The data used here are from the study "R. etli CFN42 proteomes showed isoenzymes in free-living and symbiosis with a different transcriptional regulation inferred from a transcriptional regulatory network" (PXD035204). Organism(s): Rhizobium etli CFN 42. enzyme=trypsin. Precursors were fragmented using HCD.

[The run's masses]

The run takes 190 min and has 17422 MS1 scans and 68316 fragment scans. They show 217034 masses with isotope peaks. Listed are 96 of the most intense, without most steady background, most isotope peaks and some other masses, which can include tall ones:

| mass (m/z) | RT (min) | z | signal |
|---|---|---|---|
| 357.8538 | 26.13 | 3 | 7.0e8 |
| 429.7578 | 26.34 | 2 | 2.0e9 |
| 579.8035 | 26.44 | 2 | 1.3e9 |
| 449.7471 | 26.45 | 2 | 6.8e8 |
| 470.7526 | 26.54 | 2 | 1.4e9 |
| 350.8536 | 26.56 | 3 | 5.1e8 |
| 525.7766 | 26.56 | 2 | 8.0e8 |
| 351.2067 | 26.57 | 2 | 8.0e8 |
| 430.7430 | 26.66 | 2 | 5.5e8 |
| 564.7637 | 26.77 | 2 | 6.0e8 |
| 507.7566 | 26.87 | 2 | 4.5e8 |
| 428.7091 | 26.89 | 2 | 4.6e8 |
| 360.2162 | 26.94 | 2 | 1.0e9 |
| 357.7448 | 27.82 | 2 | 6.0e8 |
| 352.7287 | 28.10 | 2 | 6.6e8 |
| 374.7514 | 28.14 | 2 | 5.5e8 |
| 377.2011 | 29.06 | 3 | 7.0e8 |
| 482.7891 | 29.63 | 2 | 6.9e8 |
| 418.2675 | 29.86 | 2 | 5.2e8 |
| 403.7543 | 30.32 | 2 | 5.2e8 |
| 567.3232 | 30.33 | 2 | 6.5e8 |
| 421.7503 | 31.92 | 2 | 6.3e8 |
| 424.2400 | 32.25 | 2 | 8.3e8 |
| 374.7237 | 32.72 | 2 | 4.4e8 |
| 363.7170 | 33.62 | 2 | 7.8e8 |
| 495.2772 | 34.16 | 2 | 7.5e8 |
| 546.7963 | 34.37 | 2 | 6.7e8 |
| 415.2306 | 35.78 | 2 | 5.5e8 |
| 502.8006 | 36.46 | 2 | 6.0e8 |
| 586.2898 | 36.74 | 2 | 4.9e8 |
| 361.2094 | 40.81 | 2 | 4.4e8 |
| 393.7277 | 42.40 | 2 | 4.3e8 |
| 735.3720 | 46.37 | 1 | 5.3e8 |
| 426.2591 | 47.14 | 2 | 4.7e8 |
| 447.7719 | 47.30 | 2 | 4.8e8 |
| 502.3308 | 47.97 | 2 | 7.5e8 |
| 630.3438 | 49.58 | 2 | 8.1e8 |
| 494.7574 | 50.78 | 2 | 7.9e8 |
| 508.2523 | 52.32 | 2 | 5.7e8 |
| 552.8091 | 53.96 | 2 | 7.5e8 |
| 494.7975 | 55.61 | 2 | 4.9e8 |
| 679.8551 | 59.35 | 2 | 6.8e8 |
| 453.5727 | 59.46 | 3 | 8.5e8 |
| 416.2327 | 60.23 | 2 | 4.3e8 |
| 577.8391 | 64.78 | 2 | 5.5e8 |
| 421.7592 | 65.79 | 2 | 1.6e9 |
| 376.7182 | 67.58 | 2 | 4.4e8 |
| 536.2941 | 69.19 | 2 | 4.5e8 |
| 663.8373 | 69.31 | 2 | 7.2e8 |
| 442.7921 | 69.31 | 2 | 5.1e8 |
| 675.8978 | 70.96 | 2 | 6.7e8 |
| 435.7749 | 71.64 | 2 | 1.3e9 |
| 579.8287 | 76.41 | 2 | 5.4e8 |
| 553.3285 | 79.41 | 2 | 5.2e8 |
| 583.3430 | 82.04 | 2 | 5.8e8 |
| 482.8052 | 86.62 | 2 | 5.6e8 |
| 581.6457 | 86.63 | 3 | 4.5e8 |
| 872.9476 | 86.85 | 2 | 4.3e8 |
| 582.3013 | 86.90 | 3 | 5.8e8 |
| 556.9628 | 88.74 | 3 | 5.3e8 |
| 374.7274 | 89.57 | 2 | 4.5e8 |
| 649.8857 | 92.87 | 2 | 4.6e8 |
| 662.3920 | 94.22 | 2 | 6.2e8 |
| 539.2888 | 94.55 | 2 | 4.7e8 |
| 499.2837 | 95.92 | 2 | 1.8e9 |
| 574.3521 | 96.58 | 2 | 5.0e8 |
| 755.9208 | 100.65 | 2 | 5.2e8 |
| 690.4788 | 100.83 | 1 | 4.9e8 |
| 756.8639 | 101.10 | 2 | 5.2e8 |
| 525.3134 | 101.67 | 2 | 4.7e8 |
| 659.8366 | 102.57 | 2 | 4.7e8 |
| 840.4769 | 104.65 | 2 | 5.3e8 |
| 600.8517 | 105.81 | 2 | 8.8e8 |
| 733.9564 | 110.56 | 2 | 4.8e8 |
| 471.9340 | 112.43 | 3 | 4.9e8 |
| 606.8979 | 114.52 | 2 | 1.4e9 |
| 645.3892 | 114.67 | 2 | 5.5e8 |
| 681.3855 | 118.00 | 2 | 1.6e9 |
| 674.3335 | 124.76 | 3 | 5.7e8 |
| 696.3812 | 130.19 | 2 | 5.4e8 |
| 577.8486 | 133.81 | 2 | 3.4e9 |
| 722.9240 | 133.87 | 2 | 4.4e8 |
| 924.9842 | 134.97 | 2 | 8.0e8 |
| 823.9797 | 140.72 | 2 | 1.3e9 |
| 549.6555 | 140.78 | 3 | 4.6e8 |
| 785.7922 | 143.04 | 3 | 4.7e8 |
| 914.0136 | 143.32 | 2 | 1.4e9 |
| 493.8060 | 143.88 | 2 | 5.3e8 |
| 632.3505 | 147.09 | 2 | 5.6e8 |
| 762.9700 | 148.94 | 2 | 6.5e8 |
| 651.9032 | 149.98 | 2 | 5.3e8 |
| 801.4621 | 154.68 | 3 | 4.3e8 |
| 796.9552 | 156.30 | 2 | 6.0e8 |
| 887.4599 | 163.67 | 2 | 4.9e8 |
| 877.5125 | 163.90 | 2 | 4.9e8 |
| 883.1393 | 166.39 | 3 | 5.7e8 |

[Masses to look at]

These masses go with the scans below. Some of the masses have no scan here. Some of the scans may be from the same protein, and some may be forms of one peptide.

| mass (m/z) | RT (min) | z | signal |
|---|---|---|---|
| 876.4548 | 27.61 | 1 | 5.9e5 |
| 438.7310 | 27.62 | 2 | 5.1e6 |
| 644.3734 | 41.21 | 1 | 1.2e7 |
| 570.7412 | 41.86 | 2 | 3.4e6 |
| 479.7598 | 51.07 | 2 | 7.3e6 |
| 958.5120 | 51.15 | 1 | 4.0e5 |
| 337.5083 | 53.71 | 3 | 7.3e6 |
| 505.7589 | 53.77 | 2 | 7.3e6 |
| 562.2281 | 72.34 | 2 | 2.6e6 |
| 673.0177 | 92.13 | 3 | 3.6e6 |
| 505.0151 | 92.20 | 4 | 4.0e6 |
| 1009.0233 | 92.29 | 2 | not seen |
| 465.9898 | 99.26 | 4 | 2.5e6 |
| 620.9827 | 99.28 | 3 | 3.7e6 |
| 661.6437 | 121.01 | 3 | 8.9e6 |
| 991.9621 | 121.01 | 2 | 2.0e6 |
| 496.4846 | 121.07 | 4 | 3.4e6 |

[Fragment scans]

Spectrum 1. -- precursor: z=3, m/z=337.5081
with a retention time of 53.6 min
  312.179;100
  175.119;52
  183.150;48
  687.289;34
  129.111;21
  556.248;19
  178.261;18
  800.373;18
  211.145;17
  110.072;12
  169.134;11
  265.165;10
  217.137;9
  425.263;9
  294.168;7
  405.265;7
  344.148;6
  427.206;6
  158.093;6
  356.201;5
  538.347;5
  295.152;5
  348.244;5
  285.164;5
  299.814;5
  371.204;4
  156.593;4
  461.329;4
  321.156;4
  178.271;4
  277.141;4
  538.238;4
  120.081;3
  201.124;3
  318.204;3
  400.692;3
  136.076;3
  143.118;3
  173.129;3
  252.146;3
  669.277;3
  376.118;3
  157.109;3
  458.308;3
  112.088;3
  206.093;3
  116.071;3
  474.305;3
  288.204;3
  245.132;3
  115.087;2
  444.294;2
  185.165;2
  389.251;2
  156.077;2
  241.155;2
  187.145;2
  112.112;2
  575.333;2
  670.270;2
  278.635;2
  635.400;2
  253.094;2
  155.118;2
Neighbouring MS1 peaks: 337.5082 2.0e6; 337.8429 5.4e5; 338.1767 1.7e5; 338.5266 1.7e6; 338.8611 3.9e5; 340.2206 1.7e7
First choice: IPLMEDHR (confidence 0.99)
Source protein: Exodeoxyribonuclease III protein (xthA3, Q2K371)
Peak identities: 110.072 [immonium H], 112.088 [immonium R-NH3], 156.593 [y(2)++], 157.109 [y(1)-H2O], 158.093 [y(1)-NH3], 175.119 [y(1)], 183.150 [a(2)], 211.145 [b(2)], 217.137 [LM-CO internal], 245.132 [LM internal], 253.094 [DH internal], 294.168 [y(2)-H2O], 295.152 [y(2)-NH3], 299.814 [y(7)+++], 312.179 [y(2)], 344.148 [y(5)++], 376.118 [MED internal], 400.692 [y(6)++], 427.206 [y(3)], 538.238 [y(4)-H2O], 556.248 [y(4)], 669.277 [y(5)-H2O], 687.289 [y(5)], 800.373 [y(6)]

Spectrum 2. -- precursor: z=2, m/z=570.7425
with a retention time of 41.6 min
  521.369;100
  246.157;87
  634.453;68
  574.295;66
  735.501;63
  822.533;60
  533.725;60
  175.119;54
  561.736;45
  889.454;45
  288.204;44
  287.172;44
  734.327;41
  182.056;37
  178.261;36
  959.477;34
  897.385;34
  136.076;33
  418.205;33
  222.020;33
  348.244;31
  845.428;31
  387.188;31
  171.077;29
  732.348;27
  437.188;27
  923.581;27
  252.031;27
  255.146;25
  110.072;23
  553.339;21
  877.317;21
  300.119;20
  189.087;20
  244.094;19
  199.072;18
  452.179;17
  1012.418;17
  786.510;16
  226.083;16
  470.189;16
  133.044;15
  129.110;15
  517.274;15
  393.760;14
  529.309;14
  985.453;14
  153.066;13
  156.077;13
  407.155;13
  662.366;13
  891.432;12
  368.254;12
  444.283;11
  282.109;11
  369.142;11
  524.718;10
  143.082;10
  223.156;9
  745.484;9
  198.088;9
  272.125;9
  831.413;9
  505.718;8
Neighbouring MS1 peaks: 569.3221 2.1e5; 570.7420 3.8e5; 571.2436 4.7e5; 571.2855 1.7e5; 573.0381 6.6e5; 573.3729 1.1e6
First choice: QDYC(cam)GVGDAR (confidence 0.99)
Source protein: Exodeoxyribonuclease III protein (xthA3, Q2K371)
Peak identities: 133.044 [immonium C(cam)], 136.076 [immonium Y], 175.119 [y(1)], 226.083 [b(2)-H2O], 244.094 [b(2)], 246.157 [y(2)], 272.125 [VGD internal], 407.155 [b(3)], 418.205 [y(4)], 517.274 [y(5)], 561.736 [parent-H2O++], 574.295 [y(6)], 734.327 [y(7)], 877.317 [b(8)-H2O], 897.385 [y(8)], 1012.418 [y(9)]

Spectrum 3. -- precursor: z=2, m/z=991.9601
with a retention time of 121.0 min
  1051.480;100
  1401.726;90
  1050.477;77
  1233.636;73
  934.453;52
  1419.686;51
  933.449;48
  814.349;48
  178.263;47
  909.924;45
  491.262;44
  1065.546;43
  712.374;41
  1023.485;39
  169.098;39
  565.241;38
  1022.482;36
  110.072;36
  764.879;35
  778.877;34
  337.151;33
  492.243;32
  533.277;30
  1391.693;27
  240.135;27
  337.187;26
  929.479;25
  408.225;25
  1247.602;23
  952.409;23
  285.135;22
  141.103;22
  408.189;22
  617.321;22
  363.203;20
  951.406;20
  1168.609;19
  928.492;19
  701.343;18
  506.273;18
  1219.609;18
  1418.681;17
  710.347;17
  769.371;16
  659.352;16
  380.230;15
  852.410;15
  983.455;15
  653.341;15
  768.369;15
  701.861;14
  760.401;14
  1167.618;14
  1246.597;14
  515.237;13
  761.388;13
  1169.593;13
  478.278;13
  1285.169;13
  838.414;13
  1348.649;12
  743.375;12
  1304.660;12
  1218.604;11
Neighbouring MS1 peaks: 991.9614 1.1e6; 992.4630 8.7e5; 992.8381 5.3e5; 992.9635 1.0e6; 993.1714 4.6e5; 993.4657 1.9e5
First choice: GWDRPSDHVPVTAHFDF (confidence 0.90)
Source protein: Exodeoxyribonuclease III protein (xthA3, Q2K371)
Peak identities: 110.072 [immonium H], 506.273 [PVTAH internal], 515.237 [b(4)], 565.241 [y(4)], 653.341 [PVTAHF internal], 769.371 [b(14)-H2O++], 814.349 [b(7)], 933.449 [y(8)], 934.453 [y(8) M+1], 951.406 [b(8)], 952.409 [b(8) M+1], 983.455 [parent-NH3++], 1022.482 [a(9)], 1023.485 [a(9) M+1], 1050.477 [b(9)], 1051.480 [b(9) M+1], 1218.604 [a(11)], 1246.597 [b(11)], 1418.681 [b(13)]

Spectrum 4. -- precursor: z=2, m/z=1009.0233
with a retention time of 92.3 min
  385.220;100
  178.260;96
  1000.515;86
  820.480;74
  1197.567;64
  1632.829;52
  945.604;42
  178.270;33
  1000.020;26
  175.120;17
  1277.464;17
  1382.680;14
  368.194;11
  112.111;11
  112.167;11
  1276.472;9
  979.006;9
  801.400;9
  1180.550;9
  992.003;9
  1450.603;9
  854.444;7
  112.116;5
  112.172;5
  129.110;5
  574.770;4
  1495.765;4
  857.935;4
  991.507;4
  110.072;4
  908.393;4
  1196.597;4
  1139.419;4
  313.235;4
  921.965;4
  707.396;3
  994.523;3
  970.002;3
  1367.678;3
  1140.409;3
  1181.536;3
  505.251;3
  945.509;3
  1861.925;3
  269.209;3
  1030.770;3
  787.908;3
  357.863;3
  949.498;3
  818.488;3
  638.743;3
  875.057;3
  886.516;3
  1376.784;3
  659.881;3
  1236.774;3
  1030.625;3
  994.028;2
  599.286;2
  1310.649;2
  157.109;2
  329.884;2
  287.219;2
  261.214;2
First choice: RLDHIWSSSDLGPHLQR (confidence 0.99)
Source protein: Exodeoxyribonuclease III protein (xthA3, Q2K371)
Peak identities: 110.072 [immonium H], 157.109 [y(1)-H2O], 175.120 [y(1)], 368.194 [b(3)-NH3], 385.220 [b(3)], 505.251 [b(4)-NH3], 599.286 [b(10)++], 707.396 [y(6)], 801.400 [b(14)++], 820.480 [y(7)], 857.935 [b(15)++], 921.965 [b(16)++], 1000.020 [parent-H2O++], 1000.515 [parent-NH3++], 1180.550 [b(10)-NH3], 1196.597 [y(11)], 1197.567 [b(10)], 1310.649 [b(11)], 1367.678 [b(12)], 1382.680 [y(12)], 1495.765 [y(13)], 1632.829 [y(14)]

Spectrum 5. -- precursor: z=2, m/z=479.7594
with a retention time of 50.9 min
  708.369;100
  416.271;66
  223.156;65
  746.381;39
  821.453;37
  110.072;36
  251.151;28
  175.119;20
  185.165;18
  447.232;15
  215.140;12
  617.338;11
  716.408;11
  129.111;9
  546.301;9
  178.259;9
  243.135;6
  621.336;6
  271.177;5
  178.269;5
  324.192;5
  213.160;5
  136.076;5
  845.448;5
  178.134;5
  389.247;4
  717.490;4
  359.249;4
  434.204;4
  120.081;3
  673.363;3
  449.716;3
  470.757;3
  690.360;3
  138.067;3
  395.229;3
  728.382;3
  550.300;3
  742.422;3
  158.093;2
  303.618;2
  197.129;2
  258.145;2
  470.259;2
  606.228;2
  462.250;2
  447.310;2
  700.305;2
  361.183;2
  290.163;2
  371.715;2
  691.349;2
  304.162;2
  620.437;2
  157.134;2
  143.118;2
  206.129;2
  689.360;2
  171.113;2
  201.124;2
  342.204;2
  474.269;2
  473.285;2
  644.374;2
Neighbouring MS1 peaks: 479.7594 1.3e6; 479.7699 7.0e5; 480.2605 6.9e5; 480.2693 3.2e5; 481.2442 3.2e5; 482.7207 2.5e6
First choice: HISAVFER (confidence 0.99)
Source protein: Exodeoxyribonuclease III protein (xthA3, Q2K371)
Peak identities: 110.072 [immonium H], 120.081 [immonium F], 143.118 [AV-CO internal], 158.093 [y(1)-NH3], 171.113 [AV internal], 175.119 [y(1)], 201.124 [IS internal], 223.156 [a(2)], 251.151 [b(2)], 258.145 [SAV internal], 304.162 [y(2)], 434.204 [y(3)-NH3], 470.757 [parent-H2O++], 550.300 [y(4)], 621.336 [y(5)], 690.360 [y(6)-H2O], 691.349 [y(6)-NH3], 708.369 [y(6)], 821.453 [y(7)]

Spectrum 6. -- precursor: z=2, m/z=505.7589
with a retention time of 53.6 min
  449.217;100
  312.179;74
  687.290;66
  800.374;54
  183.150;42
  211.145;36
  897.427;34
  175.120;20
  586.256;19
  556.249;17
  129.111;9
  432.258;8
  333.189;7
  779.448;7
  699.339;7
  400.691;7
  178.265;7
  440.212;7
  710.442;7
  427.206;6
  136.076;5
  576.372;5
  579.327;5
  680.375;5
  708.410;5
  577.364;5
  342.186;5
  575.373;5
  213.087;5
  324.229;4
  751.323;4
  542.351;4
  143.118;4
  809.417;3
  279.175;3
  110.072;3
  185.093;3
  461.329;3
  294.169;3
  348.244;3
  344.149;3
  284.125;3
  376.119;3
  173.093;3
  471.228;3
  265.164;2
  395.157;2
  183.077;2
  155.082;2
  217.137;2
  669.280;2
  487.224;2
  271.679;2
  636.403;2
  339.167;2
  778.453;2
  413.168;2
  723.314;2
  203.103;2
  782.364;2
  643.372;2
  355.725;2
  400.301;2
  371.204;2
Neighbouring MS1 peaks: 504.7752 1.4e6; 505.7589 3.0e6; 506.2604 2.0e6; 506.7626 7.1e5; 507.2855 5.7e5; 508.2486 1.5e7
Same neutral mass as scan 1, at another charge and at about the same time. The peaks in common include that scan's y(1), y(2), y(3), y(4), y(5), y(5)++, y(6) and y(6)++.
First choice: IPLMEDHR (confidence 0.99)
Source protein: Exodeoxyribonuclease III protein (xthA3, Q2K371)
Peak identities: 110.072 [immonium H], 175.120 [y(1)], 183.150 [a(2)], 211.145 [b(2)], 294.169 [y(2)-H2O], 312.179 [y(2)], 324.229 [b(3)], 342.186 [PLM internal], 344.149 [y(5)++], 376.119 [MED internal], 400.691 [y(6)++], 427.206 [y(3)], 440.212 [y(7)-H2O++], 449.217 [y(7)++], 471.228 [PLME internal], 556.249 [y(4)], 586.256 [PLMED internal], 669.280 [y(5)-H2O], 687.290 [y(5)], 699.339 [b(6)], 723.314 [PLMEDH internal], 782.364 [y(6)-H2O], 800.374 [y(6)], 897.427 [y(7)]

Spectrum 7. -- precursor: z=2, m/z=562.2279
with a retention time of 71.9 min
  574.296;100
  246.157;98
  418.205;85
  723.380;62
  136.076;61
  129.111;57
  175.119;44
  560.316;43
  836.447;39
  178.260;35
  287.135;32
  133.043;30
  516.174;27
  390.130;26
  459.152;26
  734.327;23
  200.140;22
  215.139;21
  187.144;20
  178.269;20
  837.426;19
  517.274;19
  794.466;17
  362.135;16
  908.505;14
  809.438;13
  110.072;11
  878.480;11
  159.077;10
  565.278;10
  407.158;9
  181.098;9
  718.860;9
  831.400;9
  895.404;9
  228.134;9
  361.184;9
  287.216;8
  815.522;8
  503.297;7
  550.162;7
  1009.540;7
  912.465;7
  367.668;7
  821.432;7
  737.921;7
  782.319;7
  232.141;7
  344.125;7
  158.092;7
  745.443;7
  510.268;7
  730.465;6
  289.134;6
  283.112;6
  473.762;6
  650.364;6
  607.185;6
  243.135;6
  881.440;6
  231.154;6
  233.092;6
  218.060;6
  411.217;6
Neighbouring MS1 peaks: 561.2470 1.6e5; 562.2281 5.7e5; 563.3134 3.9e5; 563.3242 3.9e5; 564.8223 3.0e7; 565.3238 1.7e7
Compared with scan 2, this peptide measures about 17.03 Da lighter. Shared peaks include that scan's y(1), y(2), y(4), y(5), y(6) and y(7). Shifted by that mass: scan 2's b(3) to 390.130.
First choice: (pyro)-QDYC(cam)GVGDAR (confidence 0.99)
Source protein: Exodeoxyribonuclease III protein (xthA3, Q2K371)
Peak identities: 133.043 [immonium C(cam)], 136.076 [immonium Y], 158.092 [y(1)-NH3], 175.119 [y(1)], 218.060 [C(cam)G internal], 246.157 [y(2)], 361.184 [y(3)], 362.135 [a(3)], 367.668 [y(7)++], 390.130 [b(3)], 418.205 [y(4)], 517.274 [y(5)], 550.162 [b(4)], 574.296 [y(6)], 607.185 [b(5)], 734.327 [y(7)]

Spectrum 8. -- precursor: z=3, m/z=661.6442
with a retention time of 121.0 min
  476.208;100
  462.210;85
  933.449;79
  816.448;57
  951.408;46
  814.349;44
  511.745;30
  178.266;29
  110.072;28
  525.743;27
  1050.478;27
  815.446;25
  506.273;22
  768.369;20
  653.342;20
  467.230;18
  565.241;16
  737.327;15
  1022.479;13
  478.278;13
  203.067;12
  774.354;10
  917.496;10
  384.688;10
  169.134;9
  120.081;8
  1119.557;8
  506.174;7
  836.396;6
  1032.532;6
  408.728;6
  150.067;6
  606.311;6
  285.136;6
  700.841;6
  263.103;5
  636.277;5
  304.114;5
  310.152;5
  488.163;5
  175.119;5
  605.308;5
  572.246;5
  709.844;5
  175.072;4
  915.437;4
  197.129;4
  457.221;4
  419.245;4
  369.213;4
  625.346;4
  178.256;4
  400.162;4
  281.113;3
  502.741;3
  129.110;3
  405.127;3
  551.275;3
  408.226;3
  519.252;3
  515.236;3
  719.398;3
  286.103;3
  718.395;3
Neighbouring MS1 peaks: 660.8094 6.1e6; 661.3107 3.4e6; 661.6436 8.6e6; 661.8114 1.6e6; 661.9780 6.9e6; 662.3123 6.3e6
The same neutral mass as scan 3, in a different charge state and at about the same time. Recurring here: that scan's b(4), b(7), b(8), b(9), y(4) and y(8).
First choice: GWDRPSDHVPVTAHFDF (confidence 0.99)
Source protein: Exodeoxyribonuclease III protein (xthA3, Q2K371)
Peak identities: 110.072 [immonium H], 120.081 [immonium F], 169.134 [VP-CO internal], 197.129 [VP internal], 263.103 [y(2)-H2O], 281.113 [y(2)], 285.136 [HF internal], 310.152 [TAH internal], 369.213 [PVTA internal], 400.162 [HFD internal], 457.221 [TAHF internal], 467.230 [y(8)++], 476.208 [b(8)++], 506.273 [PVTAH internal], 515.236 [b(4)], 525.743 [b(9)++], 565.241 [y(4)], 636.277 [y(5)], 653.342 [PVTAHF internal], 700.841 [b(13)-H2O++], 709.844 [b(13)++], 737.327 [y(6)], 814.349 [b(7)], 836.396 [y(7)], 915.437 [y(8)-H2O], 933.449 [y(8)], 951.408 [b(8)], 1022.479 [a(9)], 1050.478 [b(9)]
Probably mixed in: SDSDTPLADMIR, charge 2, m/z 660.81; its peaks: 175.119 [y(1)], 203.067 [b(2)], 405.127 [b(4)], 419.245 [y(3)], 506.174 [b(5)], 605.308 [y(5)], 718.395 [y(6)], 815.446 [y(7)]

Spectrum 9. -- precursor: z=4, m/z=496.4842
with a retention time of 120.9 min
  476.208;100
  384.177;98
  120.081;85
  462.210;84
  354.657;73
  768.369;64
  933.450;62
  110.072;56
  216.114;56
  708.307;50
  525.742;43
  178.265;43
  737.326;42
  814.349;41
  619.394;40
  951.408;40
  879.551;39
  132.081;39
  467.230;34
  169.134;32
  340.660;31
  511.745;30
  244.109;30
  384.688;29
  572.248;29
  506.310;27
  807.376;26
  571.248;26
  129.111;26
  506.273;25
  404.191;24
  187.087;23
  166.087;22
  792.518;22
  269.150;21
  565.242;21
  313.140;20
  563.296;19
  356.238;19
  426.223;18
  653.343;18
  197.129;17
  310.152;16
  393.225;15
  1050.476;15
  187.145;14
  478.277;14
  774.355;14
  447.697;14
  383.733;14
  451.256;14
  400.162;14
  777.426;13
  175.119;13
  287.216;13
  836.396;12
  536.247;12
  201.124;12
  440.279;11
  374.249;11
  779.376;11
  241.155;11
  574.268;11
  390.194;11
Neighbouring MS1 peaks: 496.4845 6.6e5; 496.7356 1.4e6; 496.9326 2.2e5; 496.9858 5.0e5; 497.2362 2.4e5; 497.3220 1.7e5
The same neutral mass as scan 3, at another charge and at about the same time. The peaks in common include that scan's b(7), b(8), b(9), y(4) and y(8).
First choice: GWDRPSDHVPVTAHFDF (confidence 0.99)
Source protein: Exodeoxyribonuclease III protein (xthA3, Q2K371)
Peak identities: 110.072 [immonium H], 120.081 [immonium F], 166.087 [y(1)], 216.114 [a(2)], 244.109 [b(2)], 310.152 [TAH internal], 400.162 [HFD internal], 467.230 [y(8)++], 476.208 [b(8)++], 506.273 [PVTAH internal], 525.742 [b(9)++], 536.247 [PSDHV internal], 565.242 [y(4)], 574.268 [b(10)++], 653.343 [PVTAHF internal], 737.326 [y(6)], 814.349 [b(7)], 836.396 [y(7)], 933.450 [y(8)], 951.408 [b(8)], 1050.476 [b(9)]

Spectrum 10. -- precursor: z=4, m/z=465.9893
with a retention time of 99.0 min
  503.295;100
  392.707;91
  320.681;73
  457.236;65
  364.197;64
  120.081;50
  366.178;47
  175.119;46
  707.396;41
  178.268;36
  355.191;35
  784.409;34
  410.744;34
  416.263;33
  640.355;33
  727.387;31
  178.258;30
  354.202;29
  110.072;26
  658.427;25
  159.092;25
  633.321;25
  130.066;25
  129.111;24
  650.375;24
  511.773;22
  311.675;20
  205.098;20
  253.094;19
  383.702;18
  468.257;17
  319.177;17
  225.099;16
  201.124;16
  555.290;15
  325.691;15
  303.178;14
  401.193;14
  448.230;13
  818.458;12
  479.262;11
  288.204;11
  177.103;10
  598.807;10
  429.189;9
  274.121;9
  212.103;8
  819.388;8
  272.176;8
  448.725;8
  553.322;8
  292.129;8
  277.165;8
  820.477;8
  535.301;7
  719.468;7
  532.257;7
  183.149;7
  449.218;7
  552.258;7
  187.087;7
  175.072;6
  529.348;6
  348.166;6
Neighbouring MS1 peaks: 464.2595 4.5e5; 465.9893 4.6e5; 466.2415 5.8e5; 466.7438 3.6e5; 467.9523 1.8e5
Relative to scan 4, this peptide measures about 156.10 Da lighter. Recurring here: that scan's y(1), y(6) and y(7).
First choice: LDHIWSSSDLGPHLQR (confidence 0.99)
Source protein: Exodeoxyribonuclease III protein (xthA3, Q2K371)
Peak identities: 110.072 [immonium H], 159.092 [immonium W], 175.119 [y(1)], 201.124 [a(2)], 277.165 [y(4)++], 303.178 [y(2)], 325.691 [y(5)++], 348.166 [b(3)-H2O], 354.202 [y(6)++], 366.178 [b(3)], 410.744 [y(7)++], 416.263 [y(3)], 468.257 [y(8)++], 479.262 [b(4)], 511.773 [y(9)++], 552.258 [DHIW internal], 553.322 [y(4)], 555.290 [y(10)++], 598.807 [y(11)++], 650.375 [y(5)], 707.396 [y(6)], 820.477 [y(7)]

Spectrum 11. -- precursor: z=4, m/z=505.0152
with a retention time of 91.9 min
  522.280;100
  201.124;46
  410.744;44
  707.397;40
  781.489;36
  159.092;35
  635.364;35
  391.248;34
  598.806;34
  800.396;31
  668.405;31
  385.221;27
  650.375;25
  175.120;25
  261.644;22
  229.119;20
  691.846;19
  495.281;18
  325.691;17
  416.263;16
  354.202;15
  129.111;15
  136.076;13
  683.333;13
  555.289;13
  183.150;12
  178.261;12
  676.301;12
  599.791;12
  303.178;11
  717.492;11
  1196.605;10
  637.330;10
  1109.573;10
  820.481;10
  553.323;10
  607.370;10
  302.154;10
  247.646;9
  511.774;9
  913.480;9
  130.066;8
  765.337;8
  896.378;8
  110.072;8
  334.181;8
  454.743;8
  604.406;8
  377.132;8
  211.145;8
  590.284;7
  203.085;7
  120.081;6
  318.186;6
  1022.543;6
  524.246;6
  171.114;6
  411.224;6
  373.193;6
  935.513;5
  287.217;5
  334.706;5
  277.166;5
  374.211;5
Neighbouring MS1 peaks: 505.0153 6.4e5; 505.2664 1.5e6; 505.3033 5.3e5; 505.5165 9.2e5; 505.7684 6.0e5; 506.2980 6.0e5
The same neutral mass as scan 4, in a different charge state and at about the same time. The peaks in common include scan 4's b(3), y(1), y(6), y(7) and y(11).
First choice: RLDHIWSSSDLGPHLQR (confidence 0.99)
Source protein: Exodeoxyribonuclease III protein (xthA3, Q2K371)
Peak identities: 110.072 [immonium H], 159.092 [immonium W], 171.114 [LG internal], 175.120 [y(1)], 201.124 [LD-CO internal], 229.119 [LD internal], 261.644 [b(4)++], 277.166 [y(4)++], 303.178 [y(2)], 318.186 [b(5)++], 325.691 [y(5)++], 354.202 [y(6)++], 377.132 [SSSD internal], 385.221 [b(3)], 410.744 [y(7)++], 411.224 [b(6)++], 416.263 [y(3)], 454.743 [b(7)++], 511.774 [y(9)++], 522.280 [b(4)], 553.323 [y(4)], 555.289 [y(10)++], 590.284 [b(10)-H2O++], 598.806 [y(11)++], 607.370 [a(5)], 635.364 [b(5)], 650.375 [y(5)], 683.333 [y(12)-NH3++], 691.846 [y(12)++], 707.397 [y(6)], 820.481 [y(7)], 935.513 [y(8)], 1022.543 [y(9)], 1109.573 [y(10)], 1196.605 [y(11)]

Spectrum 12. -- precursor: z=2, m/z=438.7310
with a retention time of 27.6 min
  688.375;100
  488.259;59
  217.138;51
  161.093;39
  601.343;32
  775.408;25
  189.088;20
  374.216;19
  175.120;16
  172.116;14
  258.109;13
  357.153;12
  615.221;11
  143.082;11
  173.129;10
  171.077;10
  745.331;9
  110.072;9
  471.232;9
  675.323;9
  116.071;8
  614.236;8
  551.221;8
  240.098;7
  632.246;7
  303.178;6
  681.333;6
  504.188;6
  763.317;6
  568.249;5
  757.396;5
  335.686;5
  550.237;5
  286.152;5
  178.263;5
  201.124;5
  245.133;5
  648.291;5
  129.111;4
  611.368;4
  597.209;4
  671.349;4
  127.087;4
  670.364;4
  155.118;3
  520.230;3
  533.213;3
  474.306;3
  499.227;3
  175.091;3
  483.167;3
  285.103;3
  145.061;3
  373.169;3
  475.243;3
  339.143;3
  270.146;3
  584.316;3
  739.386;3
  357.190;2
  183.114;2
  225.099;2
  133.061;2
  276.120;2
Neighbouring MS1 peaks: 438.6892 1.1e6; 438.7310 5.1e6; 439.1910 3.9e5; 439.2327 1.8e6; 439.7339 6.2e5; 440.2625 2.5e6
First choice: TSSLNAQR (confidence 0.99)
Source protein: Spermidine/putrescine import ATP-binding protein PotA (potG, Q2KCA5)
Peak identities: 161.093 [a(2)], 171.077 [b(2)-H2O], 173.129 [SL-CO internal], 175.120 [y(1)], 183.114 [SL-H2O internal], 189.088 [b(2)], 201.124 [SL internal], 258.109 [b(3)-H2O], 276.120 [b(3)], 286.152 [y(2)-NH3], 303.178 [y(2)], 335.686 [y(6)-H2O++], 357.190 [y(3)-NH3], 374.216 [y(3)], 471.232 [y(4)-NH3], 488.259 [y(4)], 584.316 [y(5)-NH3], 601.343 [y(5)], 670.364 [y(6)-H2O], 671.349 [y(6)-NH3], 688.375 [y(6)], 757.396 [y(7)-H2O], 775.408 [y(7)]

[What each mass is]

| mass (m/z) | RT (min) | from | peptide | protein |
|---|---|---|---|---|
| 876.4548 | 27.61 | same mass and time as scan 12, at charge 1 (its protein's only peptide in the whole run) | TSSLNAQR | potG (rests on one peptide) |
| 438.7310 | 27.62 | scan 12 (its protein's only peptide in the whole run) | TSSLNAQR | potG (rests on one peptide) |
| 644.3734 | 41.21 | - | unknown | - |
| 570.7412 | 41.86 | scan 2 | QDYC(cam)GVGDAR | xthA3 |
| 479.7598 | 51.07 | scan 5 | HISAVFER | xthA3 |
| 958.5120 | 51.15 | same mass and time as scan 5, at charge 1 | HISAVFER | xthA3 |
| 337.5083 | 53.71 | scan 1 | IPLMEDHR | xthA3 |
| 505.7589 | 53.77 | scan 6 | IPLMEDHR | xthA3 |
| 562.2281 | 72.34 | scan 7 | (pyro)-QDYC(cam)GVGDAR | xthA3 |
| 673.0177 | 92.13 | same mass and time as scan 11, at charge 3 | RLDHIWSSSDLGPHLQR | xthA3 |
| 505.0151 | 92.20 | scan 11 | RLDHIWSSSDLGPHLQR | xthA3 |
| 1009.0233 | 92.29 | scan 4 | RLDHIWSSSDLGPHLQR | xthA3 |
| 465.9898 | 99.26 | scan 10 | LDHIWSSSDLGPHLQR | xthA3 |
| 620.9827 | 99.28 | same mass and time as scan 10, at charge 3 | LDHIWSSSDLGPHLQR | xthA3 |
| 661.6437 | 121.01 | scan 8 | GWDRPSDHVPVTAHFDF | xthA3 |
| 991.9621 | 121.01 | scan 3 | GWDRPSDHVPVTAHFDF | xthA3 |
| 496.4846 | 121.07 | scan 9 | GWDRPSDHVPVTAHFDF | xthA3 |

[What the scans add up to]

- Scans 1, 2, 3, 4, 5, 6, 7, 8, 9, 10 and 11: 6 peptides of Exodeoxyribonuclease III protein (xthA3, Q2K371). These scans cover residues 74-99, 226-242 and 251-267 of its 267 residues.